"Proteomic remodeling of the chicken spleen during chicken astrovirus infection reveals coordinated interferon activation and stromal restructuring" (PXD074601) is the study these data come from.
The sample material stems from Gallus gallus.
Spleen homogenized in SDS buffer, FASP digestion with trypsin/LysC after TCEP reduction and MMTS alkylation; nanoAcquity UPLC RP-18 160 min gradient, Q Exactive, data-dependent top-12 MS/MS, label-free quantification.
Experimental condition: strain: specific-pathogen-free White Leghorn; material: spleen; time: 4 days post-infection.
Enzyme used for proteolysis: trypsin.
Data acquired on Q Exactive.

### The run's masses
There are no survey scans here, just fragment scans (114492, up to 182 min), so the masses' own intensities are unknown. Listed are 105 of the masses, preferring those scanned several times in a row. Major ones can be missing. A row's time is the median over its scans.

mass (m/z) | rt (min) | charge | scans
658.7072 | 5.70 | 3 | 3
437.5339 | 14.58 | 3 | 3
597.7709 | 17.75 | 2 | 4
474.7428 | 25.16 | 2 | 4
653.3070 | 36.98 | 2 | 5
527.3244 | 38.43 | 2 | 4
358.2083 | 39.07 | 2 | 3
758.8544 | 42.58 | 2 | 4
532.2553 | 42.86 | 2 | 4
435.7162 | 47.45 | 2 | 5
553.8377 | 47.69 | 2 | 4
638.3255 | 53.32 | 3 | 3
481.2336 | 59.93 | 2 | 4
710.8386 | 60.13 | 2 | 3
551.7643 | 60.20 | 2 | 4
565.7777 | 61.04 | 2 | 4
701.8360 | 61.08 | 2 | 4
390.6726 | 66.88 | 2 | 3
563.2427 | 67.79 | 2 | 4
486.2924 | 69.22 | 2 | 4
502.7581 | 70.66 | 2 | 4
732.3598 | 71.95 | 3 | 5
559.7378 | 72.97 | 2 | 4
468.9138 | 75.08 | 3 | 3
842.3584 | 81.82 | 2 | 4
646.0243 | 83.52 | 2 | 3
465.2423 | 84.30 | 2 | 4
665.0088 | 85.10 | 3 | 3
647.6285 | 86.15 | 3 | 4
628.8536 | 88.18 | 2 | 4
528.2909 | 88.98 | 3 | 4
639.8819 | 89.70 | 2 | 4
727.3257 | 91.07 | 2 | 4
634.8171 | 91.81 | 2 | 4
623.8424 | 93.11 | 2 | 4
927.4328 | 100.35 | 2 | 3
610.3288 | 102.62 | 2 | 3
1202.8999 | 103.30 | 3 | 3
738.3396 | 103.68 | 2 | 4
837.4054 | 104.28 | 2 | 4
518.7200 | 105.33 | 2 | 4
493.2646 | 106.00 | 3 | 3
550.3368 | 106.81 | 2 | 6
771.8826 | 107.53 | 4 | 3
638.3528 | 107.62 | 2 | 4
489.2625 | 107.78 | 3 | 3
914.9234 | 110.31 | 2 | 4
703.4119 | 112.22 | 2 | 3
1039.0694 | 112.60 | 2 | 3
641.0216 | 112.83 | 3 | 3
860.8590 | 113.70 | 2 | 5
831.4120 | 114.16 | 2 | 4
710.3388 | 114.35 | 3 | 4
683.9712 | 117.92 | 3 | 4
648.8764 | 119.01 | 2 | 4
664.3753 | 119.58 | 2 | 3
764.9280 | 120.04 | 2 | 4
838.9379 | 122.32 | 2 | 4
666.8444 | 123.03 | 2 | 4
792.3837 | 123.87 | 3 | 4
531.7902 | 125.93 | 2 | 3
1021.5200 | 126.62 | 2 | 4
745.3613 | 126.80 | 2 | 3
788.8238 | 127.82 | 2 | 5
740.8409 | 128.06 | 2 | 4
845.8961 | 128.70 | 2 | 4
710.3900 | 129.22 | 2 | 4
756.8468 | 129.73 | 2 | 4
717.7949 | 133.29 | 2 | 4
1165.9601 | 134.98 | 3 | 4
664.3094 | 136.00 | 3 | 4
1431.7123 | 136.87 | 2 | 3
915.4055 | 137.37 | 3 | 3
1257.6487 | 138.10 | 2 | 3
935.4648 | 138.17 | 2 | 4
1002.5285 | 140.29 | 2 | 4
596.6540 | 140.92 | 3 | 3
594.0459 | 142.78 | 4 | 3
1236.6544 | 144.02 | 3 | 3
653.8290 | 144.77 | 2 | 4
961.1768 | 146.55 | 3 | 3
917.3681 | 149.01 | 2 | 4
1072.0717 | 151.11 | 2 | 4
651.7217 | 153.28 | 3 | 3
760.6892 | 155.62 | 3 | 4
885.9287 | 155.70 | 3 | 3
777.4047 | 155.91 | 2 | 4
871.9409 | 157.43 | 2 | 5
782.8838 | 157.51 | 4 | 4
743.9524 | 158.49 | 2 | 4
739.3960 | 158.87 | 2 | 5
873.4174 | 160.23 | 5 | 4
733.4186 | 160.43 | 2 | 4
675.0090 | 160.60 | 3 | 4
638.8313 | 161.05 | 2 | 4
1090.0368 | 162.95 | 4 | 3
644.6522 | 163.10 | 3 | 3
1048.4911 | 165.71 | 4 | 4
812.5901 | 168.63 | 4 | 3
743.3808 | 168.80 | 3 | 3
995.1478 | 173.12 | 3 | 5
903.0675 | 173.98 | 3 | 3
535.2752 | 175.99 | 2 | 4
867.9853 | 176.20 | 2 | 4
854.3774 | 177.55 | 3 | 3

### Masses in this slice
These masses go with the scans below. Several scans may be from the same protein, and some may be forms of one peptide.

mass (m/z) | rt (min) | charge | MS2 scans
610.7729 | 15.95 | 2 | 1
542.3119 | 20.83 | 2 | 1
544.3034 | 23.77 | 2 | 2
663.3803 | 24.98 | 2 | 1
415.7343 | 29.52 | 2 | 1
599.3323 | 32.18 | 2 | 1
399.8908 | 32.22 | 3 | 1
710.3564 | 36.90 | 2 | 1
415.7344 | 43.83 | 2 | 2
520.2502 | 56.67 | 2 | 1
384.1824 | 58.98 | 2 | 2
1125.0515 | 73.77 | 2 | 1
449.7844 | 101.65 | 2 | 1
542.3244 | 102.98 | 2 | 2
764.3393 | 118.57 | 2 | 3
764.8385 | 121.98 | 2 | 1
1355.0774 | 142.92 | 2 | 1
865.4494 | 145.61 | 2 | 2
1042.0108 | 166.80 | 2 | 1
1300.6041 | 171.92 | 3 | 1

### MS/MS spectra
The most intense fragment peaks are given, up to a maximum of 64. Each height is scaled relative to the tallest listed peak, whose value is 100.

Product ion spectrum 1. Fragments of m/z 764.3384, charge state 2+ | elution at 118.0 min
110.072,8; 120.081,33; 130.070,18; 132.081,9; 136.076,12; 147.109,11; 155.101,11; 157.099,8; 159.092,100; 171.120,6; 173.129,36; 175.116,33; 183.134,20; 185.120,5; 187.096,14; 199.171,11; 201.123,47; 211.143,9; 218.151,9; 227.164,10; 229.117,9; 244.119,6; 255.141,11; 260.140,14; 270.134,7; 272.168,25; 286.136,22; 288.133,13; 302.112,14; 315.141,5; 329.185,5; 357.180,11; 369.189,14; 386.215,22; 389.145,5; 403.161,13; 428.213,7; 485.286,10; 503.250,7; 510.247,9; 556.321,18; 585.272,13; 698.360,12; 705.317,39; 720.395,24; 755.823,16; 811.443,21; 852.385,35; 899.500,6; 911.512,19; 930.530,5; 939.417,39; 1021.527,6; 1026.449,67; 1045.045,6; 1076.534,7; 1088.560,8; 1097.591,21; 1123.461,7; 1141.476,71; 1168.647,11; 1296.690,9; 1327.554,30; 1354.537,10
Annotated peaks:
W immonium	159.092
y10+	1141.476
y9+	1026.449
b2+	201.123
y6+	705.317
y8+	939.417
a2+	173.129
y7+	852.385
y1+	175.116
F immonium	120.081
y11+	1327.554
y3+	386.215
y5+	556.321
parent-NH3++	755.823
int. TW-CO	260.140
b3-H2O+	369.189
int. WD	302.112
int. TWD	403.161
int. TW	288.133
y4+	485.286
y10-H2O+	1123.461
int. WDS	389.145
First choice: VTWDSSFC[Methylthio]AVNPR
Conf.: very strong

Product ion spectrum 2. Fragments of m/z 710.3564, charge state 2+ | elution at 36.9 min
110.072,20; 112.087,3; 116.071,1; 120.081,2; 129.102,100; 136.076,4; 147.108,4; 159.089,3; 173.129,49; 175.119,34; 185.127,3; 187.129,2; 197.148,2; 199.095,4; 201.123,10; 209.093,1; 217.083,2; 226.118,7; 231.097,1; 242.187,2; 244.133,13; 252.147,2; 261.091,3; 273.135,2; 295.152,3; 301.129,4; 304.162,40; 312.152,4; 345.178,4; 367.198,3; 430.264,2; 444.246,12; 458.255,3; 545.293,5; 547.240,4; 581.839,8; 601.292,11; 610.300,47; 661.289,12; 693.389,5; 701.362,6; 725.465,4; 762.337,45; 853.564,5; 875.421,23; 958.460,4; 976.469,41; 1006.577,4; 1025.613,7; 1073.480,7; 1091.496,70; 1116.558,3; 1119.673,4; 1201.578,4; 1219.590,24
Annotated peaks:
y9+	1091.496
a2+	173.129
y10++	610.300
y6+	762.337
y8+	976.469
y2+	304.162
y1+	175.119
y10+	1219.590
y7+	875.421
b4+	444.246
y5+	661.289
y10-H2O++	601.292
b2+	201.123
y9-H2O+	1073.480
b5+	545.293
y8-H2O+	958.460
y10-H2O+	1201.578
int. KDT	345.178
b10+	1116.558
R-NH3 immonium	112.087
int. IK	242.187
int. DT	217.083
First choice: SIKDTITNQDER
Conf.: very strong

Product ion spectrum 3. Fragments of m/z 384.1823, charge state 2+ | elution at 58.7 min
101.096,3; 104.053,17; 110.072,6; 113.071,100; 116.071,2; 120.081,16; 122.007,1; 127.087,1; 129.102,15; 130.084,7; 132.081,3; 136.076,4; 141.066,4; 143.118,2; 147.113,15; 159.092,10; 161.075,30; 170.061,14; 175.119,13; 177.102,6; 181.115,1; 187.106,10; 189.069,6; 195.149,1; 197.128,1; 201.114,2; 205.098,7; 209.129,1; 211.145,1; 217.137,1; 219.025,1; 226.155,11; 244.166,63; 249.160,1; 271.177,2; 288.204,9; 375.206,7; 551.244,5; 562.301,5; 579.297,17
Annotated peaks:
y2+	244.166
a2+	161.075
M immonium	104.053
y5+	579.297
F immonium	120.081
y1-H2O+	129.102
y1+	147.113
y2-H2O+	226.155
int. GF	205.098
y3+	375.206
int. GF-CO	177.102
b2+	189.069
First choice: GMGFMPK
Conf.: strong

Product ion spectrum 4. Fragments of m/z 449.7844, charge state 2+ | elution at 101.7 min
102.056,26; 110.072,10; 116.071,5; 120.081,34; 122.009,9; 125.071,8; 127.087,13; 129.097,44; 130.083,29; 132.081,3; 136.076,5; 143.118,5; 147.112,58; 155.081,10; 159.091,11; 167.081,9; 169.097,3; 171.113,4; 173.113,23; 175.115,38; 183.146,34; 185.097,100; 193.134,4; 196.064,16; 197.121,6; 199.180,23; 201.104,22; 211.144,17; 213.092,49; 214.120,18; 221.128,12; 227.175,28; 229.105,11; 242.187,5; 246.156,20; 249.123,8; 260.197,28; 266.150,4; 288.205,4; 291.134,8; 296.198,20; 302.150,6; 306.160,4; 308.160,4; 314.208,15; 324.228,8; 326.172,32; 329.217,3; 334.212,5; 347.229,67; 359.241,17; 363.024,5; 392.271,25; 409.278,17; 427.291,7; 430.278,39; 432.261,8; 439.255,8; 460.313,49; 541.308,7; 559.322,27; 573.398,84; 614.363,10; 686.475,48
Annotated peaks:
y5+	573.398
y3+	347.229
y1+	147.112
y4+	460.313
y6+	686.475
b3+	326.172
y2+	260.197
y7++	392.271
int. LIS-H2O	296.198
int. LIS	314.208
int. PLL	324.228
b4+	439.255
int. LLIS	427.291
y2-H2O+	242.187
b3-H2O+	308.160
y3-H2O+	329.217
First choice: DPLLISLK
Conf.: very strong

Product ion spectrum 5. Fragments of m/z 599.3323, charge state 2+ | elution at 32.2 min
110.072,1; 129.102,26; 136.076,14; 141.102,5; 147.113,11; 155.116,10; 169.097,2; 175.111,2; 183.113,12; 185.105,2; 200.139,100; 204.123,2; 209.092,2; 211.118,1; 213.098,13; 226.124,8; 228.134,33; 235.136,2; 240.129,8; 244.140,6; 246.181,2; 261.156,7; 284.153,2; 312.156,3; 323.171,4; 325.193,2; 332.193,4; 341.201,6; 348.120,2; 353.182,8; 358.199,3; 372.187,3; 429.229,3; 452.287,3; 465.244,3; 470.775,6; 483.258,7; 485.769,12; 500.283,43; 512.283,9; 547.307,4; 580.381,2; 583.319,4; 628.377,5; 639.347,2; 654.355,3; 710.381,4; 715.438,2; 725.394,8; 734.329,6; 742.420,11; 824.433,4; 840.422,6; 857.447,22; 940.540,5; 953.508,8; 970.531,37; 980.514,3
Annotated peaks:
a2+	200.139
y5+	500.283
y9+	970.531
b2+	228.134
y1-H2O+	129.102
y8+	857.447
y9++	485.769
y7+	742.420
y1+	147.113
y7-NH3+	725.394
y9-NH3+	953.508
y2+	261.156
y5-NH3+	483.258
y8-NH3+	840.422
int. PA-CO	141.102
y6+	628.377
y3+	332.193
y8++	429.229
int. PA	169.097
First choice: NILDNKPAANK
Conf.: very strong

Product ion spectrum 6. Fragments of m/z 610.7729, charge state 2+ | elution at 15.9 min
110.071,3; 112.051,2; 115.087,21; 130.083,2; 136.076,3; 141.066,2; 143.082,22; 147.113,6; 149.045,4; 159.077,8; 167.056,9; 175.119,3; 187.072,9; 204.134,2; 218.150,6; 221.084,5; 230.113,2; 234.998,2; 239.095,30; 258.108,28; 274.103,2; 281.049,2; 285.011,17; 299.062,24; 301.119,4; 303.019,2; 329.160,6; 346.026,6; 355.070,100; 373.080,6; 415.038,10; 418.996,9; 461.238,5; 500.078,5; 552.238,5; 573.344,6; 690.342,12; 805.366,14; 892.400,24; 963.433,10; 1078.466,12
Annotated peaks:
b3+	258.108
y8+	892.400
b2+	143.082
a2+	115.087
y7+	805.366
y6+	690.342
y10+	1078.466
y9+	963.433
y1+	147.113
y2+	218.150
y4+	461.238
a3+	230.113
int. DAS	274.103
First choice: AADASDTQNEAK
Conf.: very strong

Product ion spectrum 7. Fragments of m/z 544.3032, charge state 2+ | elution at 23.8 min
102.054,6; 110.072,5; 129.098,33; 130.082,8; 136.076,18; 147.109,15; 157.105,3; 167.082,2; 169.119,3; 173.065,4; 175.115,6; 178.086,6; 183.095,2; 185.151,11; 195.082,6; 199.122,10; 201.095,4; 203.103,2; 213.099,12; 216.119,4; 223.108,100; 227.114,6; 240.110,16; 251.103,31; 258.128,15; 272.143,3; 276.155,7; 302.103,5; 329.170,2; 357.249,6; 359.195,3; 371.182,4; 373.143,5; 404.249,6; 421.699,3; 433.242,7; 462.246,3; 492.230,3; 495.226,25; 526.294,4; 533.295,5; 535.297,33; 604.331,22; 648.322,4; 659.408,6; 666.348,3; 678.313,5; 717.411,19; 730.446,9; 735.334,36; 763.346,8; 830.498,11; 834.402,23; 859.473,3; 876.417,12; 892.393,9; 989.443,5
Annotated peaks:
parent-H2O++	535.297
y5+	604.331
y6+	717.411
y7+	830.498
y2+	276.155
y3+	404.249
E immonium	102.054
y4+	533.295
b6-H2O+	666.348
b8-H2O++	462.246
First choice: QEIIAEKEK
Conf.: very strong

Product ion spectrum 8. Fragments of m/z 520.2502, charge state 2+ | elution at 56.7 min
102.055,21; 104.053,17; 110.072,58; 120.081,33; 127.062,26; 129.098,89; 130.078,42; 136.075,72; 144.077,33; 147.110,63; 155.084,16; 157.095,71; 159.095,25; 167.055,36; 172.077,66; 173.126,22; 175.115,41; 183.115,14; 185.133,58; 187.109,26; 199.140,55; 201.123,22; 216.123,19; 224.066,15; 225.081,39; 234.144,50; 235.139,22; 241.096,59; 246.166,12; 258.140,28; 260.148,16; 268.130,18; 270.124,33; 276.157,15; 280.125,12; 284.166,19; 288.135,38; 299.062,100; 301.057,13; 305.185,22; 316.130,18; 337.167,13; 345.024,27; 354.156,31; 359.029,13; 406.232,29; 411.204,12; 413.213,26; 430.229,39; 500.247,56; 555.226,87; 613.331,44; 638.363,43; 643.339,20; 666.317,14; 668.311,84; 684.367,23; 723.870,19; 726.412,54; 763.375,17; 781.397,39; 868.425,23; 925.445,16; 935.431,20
Annotated peaks:
y5+	555.226
y6+	668.311
y1+	147.110
b3-H2O+	241.096
y2+	234.144
y7+	781.397
a2+	144.077
y4+	406.232
y8+	868.425
y3+	305.185
y7-H2O+	763.375
y9+	925.445
First choice: NGSLIC[Methylthio]TASK
Conf.: very strong

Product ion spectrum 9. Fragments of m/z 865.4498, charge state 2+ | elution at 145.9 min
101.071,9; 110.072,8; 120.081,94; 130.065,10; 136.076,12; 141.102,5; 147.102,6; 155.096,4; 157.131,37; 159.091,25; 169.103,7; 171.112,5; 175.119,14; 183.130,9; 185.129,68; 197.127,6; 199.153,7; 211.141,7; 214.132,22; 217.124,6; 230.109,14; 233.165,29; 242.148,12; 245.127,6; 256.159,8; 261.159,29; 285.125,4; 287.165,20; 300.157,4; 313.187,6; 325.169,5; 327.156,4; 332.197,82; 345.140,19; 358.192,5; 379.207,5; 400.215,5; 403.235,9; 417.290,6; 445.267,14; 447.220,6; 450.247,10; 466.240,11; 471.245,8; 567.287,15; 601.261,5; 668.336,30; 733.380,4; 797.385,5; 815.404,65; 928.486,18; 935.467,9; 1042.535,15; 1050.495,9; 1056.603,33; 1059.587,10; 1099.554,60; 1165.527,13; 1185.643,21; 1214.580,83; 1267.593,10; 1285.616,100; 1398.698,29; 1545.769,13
Annotated peaks:
y12+	1285.616
F immonium	120.081
y11+	1214.580
b3+	332.197
b2+	185.129
y7+	815.404
y10+	1099.554
a2+	157.131
y6+	668.336
int. IF-CO	233.165
int. IF	261.159
y13+	1398.698
y8+	928.486
y5+	567.287
y9+	1042.535
y1+	175.119
y14+	1545.769
y4+	466.240
int. FLAD	447.220
y2-NH3+	245.127
int. LAD	300.157
First choice: AIFLADGNIFTTGFSR
Conf.: very strong

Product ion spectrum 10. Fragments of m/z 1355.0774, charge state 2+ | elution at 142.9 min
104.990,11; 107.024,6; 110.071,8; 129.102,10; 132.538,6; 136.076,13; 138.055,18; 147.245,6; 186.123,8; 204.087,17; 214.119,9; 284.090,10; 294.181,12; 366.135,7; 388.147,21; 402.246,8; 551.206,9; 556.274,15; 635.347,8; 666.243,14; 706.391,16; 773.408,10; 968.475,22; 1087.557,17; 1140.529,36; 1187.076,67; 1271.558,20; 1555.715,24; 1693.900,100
Annotated peaks:
y10+	1140.529
y14+	1555.715
y8+	968.475
int. DSGQ	388.147
y11+	1271.558
y6+	706.391
b6+	666.243
Y immonium	136.076
y2+	294.181
y1-H2O+	129.102
b5+	551.206
y5+	635.347
b3+	366.135
First choice: YDSGQDLEEDGLNMGDFDANNIFK as its M+2 isotope
Conf.: strong

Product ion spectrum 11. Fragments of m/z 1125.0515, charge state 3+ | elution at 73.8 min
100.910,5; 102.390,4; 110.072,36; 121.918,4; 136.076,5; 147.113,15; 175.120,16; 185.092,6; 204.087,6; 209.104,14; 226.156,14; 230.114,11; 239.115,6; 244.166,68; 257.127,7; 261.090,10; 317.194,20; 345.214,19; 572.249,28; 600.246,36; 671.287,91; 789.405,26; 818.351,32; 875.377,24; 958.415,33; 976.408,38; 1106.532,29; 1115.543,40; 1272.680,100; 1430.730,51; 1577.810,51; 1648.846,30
Annotated peaks: -
First choice: none found

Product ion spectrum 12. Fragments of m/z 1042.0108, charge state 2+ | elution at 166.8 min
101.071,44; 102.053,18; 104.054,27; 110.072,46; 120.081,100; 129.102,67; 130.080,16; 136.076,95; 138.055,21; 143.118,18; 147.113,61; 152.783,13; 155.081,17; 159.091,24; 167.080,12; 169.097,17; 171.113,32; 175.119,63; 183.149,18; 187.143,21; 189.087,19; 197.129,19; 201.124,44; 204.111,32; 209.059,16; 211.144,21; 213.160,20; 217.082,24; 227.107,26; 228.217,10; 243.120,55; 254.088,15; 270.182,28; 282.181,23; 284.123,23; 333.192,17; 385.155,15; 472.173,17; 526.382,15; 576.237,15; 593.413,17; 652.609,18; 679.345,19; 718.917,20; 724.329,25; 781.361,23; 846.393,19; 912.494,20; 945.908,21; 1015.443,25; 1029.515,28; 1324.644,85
Annotated peaks: -
First choice: unassigned

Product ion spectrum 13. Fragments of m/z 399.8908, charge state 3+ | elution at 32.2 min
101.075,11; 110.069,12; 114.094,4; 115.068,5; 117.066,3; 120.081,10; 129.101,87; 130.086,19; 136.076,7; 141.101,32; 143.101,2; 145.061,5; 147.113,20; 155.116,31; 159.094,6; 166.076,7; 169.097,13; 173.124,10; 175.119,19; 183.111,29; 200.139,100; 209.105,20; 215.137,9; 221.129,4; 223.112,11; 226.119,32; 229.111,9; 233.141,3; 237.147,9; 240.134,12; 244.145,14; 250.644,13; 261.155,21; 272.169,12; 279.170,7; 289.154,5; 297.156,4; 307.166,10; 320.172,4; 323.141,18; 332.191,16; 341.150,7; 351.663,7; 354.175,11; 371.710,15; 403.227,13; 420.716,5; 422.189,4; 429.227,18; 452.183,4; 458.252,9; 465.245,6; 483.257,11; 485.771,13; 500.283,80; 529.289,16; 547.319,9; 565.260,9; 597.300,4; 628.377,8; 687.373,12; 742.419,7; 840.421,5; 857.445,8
The same neutral mass as scan 5, at another charge and at about the same time. Shared peaks include that scan's y2+, y3+, y5+, y6+, y7+, y8+, y8++ and y9++.
Annotated peaks:
a2+	200.139
y1-H2O+	129.101
y5+	500.283
y2+	261.155
y1+	147.113
y1-NH3+	130.086
y8++	429.227
y3+	332.191
y7++	371.710
y9++	485.771
y4+	403.227
y5++	250.644
int. PAA	240.134
int. PAAN	354.175
y5-NH3+	483.257
y8+	857.445
y6+	628.377
y7+	742.419
y8-NH3+	840.421
y8-NH3++	420.716
First choice: NILDNKPAANK
Conf.: very strong

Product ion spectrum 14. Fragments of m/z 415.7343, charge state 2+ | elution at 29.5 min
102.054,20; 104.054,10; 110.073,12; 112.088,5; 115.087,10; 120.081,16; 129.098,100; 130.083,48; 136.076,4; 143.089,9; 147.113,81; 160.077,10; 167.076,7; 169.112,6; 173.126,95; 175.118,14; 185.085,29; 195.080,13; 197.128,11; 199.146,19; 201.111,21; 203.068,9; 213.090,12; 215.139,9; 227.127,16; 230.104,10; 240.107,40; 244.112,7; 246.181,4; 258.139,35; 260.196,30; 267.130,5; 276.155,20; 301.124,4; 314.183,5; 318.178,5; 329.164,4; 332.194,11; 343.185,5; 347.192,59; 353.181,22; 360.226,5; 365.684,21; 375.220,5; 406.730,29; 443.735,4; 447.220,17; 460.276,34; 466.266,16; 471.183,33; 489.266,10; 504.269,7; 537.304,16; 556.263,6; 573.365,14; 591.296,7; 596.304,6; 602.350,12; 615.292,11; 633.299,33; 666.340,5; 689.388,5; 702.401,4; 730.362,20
Relative to scan 7, the neutral mass is about 257.14 Da lighter. The peaks in common include that scan's y2+. Moved by the same mass: scan 7's y3+ to 147.113 (y1+ here), y5+ to 347.192 (y3+ here), y6+ to 460.276 (y4+ here), y7+ to 573.365 (y5+ here).
Annotated peaks:
y1+	147.113
y3+	347.192
y4+	460.276
parent-H2O++	406.730
b3-H2O+	353.181
y2+	276.155
E immonium	102.054
b4-H2O+	466.266
b5-H2O+	537.304
y5+	573.365
b6-H2O+	666.340
y6+	702.401
First choice: QEIIAEK
Conf.: strong

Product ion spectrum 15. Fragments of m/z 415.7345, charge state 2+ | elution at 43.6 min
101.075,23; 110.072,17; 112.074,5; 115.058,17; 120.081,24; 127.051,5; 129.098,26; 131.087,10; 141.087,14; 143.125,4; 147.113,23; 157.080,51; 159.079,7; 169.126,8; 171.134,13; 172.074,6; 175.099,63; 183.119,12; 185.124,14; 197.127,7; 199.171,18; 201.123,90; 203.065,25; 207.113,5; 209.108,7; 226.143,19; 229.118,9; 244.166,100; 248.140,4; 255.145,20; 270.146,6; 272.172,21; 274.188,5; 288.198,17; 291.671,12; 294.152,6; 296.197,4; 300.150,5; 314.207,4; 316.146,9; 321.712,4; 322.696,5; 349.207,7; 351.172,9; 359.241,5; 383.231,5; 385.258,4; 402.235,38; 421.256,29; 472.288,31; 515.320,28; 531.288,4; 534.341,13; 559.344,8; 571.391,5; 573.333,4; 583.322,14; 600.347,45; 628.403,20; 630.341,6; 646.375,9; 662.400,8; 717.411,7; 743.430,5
Annotated peaks:
y2+	244.166
y4+	402.235
y5+	515.320
b2+	203.065
y1+	147.113
y6+	628.403
b3+	316.146
y7+	743.430
int. LIS-H2O	296.197
int. LIS	314.207
First choice: SDLISAPK
Conf.: very strong

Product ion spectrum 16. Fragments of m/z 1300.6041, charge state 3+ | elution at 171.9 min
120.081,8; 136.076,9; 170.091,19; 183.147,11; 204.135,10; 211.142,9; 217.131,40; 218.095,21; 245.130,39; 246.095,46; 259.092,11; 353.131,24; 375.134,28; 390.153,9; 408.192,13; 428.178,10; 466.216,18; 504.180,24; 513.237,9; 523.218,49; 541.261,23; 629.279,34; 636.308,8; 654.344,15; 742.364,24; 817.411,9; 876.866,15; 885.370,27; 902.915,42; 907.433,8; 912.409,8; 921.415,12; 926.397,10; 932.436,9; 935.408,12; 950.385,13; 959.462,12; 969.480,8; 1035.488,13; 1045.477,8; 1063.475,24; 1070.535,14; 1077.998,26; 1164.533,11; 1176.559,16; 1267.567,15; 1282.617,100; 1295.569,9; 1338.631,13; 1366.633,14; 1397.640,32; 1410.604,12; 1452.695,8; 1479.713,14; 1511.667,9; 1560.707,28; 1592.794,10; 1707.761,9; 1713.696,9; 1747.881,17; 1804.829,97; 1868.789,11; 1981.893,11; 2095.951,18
Annotated peaks:
y11+	1282.617
y15+	1804.829
int. PFYD	523.218
b2+	246.095
y15++	902.915
int. PF	245.130
y5+	629.279
y12+	1397.640
y13+	1560.707
b3+	375.134
b16++	885.370
y3+	353.131
y6+	742.364
b4+	504.180
int. PDTNI	541.261
a2+	218.095
y4+	466.216
int. PDTNII	654.344
b16-NH3++	876.866
y9+	1070.535
b9+	1035.488
int. PFY	408.192
b12+	1410.604
y16++	959.462
b10+	1164.533
b17+	1868.789
int. EE	259.092
b18+	1981.893
int. PDTN	428.178
b17-NH3++	926.397
y2+	204.135
y14+	1707.761
int. PI	211.142
b11+	1295.569
Y immonium	136.076
b13+	1511.667
F immonium	120.081
y8+	969.480
First choice: NMEEPIALHEMDTSNGVLLPFYDPDTNIIYLC[Methylthio]GK as its M+1 isotope
Conf.: weak
Alternatives: NMEEPIALHEMDTSN[Deamidated]GVLLPFYDPDTNIIYLC[Methylthio]GK [weak]

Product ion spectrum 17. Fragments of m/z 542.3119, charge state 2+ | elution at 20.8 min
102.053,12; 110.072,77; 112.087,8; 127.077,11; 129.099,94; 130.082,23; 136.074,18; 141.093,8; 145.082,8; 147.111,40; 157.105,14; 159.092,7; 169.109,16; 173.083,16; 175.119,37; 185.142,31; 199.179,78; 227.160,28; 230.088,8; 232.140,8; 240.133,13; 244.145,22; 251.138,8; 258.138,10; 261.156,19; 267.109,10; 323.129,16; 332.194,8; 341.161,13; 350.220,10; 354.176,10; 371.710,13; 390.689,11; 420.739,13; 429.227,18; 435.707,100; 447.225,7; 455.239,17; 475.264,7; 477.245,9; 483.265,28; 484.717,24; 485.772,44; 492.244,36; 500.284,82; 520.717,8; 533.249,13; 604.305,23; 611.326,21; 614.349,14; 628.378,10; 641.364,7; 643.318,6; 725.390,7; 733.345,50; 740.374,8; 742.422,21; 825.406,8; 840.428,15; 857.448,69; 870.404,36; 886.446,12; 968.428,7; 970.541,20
Against scan 5, the neutral mass is about 114.04 Da lighter. The peaks in common include scan 5's y3+, y5+, y6+, y7+, y8+, y8++, y9+ and y9++.
Annotated peaks:
y5+	500.284
a2+	199.179
y8+	857.448
y9++	485.772
y1+	147.111
y7+	742.422
y9+	970.541
y2+	261.156
y8++	429.227
y8-NH3+	840.428
y7++	371.710
int. PAA	240.133
y6+	628.378
int. PAAN	354.176
y3+	332.194
y7-NH3+	725.390
First choice: ILDNKPAANK
Conf.: very strong

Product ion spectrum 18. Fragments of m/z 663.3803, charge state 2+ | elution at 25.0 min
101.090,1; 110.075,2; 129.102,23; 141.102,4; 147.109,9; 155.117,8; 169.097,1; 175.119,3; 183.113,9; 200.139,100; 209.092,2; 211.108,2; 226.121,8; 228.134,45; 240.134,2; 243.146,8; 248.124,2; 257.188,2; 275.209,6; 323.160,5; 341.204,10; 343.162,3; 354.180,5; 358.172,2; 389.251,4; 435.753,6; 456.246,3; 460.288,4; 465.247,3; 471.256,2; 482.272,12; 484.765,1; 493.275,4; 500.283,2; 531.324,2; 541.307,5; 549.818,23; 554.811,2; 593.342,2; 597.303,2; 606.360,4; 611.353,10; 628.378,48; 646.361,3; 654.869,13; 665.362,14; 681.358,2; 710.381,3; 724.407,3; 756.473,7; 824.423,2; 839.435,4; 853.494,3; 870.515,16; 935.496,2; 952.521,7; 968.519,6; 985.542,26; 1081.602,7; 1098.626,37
Compared with scan 13, this peptide measures about 128.10 Da heavier. Moved by the same mass: scan 13's y1+ to 275.209 (y2+ here), y2+ to 389.251 (y3+ here), y3+ to 460.288 (y4+ here), y4+ to 531.324 (y5+ here), y5+ to 628.378 (y6+ here).
Annotated peaks:
a2+	200.139
y6+	628.378
b2+	228.134
y10+	1098.626
y9+	985.542
y10++	549.818
y1-H2O+	129.102
y8+	870.515
parent-NH3++	654.869
int. PAANK	482.272
y6-NH3+	611.353
int. NK	243.146
y10-NH3+	1081.602
y7+	756.473
y9-NH3+	968.519
y2+	275.209
y10-NH3++	541.307
y4+	460.288
y11++	606.360
int. PA-CO	141.102
y9++	493.275
y3+	389.251
int. LDN	343.162
b4+	456.246
y8-NH3+	853.494
y5+	531.324
int. PAA	240.134
int. DNK	358.172
b2-NH3+	211.108
int. LDNK	471.256
b6-NH3+	681.358
int. PA	169.097
y9-NH3++	484.765
First choice: NILDNKPAANKK
Conf.: very strong

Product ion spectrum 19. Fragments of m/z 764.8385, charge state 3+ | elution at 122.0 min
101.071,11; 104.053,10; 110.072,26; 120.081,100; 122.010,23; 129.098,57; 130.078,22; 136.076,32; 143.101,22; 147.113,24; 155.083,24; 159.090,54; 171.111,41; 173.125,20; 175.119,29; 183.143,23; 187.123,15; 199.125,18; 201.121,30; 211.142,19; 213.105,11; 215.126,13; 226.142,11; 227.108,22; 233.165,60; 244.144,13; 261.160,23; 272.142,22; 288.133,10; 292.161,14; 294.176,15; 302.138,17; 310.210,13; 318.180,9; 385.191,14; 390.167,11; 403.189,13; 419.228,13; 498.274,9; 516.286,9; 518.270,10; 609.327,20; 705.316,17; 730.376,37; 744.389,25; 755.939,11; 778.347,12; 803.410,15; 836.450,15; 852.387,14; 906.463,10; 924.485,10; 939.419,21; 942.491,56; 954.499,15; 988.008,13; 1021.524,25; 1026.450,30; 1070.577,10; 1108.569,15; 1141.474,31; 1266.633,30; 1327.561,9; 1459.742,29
Annotated peaks: -
First choice: not identified

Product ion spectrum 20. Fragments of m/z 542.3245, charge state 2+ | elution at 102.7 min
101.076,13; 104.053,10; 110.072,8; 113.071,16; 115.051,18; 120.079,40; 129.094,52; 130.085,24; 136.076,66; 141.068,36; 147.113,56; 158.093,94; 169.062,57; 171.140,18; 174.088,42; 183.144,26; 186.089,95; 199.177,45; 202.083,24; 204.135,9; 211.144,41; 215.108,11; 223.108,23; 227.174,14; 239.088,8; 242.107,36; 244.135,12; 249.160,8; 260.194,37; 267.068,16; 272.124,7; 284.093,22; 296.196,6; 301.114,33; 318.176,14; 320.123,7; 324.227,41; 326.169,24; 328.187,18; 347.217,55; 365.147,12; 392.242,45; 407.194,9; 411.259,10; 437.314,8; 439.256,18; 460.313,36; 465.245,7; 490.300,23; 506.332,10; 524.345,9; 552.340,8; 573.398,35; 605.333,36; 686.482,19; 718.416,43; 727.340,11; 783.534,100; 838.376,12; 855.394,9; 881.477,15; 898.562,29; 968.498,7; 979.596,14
Relative to scan 4, this peptide measures about 185.08 Da heavier. Shared peaks include scan 4's y1+, y2+, y4+, y5+ and y6+.
Annotated peaks:
y7+	783.534
b2+	186.089
a2+	158.093
b2-NH3+	169.062
y1+	147.113
int. PLL	324.227
y2+	260.194
y4+	460.313
y5+	573.398
b3+	301.114
y8+	898.562
y1-NH3+	130.085
int. DPL	326.169
y6+	686.482
int. DPLL	439.256
int. PLLIS	524.345
int. PLLI	437.314
First choice: NADPLLISLK
Conf.: very strong

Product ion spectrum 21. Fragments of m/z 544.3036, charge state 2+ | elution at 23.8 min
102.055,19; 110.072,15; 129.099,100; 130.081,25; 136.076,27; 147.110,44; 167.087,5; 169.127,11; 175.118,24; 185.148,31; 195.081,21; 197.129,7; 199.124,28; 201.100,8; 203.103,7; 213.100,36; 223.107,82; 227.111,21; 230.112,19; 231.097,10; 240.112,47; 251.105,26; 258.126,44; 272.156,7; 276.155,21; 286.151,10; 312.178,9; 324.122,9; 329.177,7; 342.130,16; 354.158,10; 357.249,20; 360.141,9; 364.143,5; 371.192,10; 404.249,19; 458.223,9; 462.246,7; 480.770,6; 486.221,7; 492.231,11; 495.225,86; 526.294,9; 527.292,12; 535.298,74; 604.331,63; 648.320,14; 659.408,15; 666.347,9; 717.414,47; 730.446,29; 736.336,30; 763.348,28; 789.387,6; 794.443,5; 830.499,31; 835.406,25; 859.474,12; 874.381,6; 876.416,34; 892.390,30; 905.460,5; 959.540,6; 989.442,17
Same precursor as scan 7 and at about the same time. Recurring here: scan 7's y2+, y3+, y5+, y6+ and y7+.
Annotated peaks:
parent-H2O++	535.298
y5+	604.331
y6+	717.414
y7+	830.499
y2+	276.155
a2+	230.112
E immonium	102.055
y3+	404.249
b3+	371.192
int. AEKE	458.223
b6-H2O+	666.347
b8-H2O++	462.246
y8+	959.540
b7-H2O+	794.443
First choice: QEIIAEKEK
Conf.: very strong

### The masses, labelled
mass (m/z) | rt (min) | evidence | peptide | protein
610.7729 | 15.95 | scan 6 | AADASDTQNEAK | CORO1C
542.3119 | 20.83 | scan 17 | ILDNKPAANK | CORO1C
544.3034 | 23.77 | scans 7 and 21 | QEIIAEKEK | CORO1C
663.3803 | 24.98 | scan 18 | NILDNKPAANKK | CORO1C
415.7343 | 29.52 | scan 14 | QEIIAEK | CORO1C
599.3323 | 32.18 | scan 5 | NILDNKPAANK | CORO1C
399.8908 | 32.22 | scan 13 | NILDNKPAANK | CORO1C
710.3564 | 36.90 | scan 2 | SIKDTITNQDER | CORO1C
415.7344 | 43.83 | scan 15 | SDLISAPK | CORO1C
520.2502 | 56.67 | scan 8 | NGSLIC[Methylthio]TASK | CORO1C
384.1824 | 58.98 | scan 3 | GMGFMPK | CORO1C
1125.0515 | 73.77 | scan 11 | unlabelled | -
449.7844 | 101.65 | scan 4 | DPLLISLK | CORO1C
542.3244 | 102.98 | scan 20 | NADPLLISLK | CORO1C
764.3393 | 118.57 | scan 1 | VTWDSSFC[Methylthio]AVNPR | CORO1C
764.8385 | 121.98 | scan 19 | unlabelled | -
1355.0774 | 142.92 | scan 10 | YDSGQDLEEDGLNMGDFDANNIFK as its M+2 isotope | DNAJC7
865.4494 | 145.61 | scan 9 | AIFLADGNIFTTGFSR | CORO1C
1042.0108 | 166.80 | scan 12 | unlabelled | -
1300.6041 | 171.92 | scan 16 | NMEEPIALHEMDTSNGVLLPFYDPDTNIIYLC[Methylthio]GK as its M+1 isotope (uncertain) | CORO1C

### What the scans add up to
- Scans 1, 2, 3, 4, 5, 6, 7, 8, 9, 13, 14, 15, 16, 17, 18, 20 and 21: 15 peptides of Coronin (CORO1C, A0A8V0ZR80). These scans cover residues 397-409, 550-559, 571-579, 589-604, 617-650, 681-687, 747-756, 773-792, 794-805 and 815-826 of its 839 residues.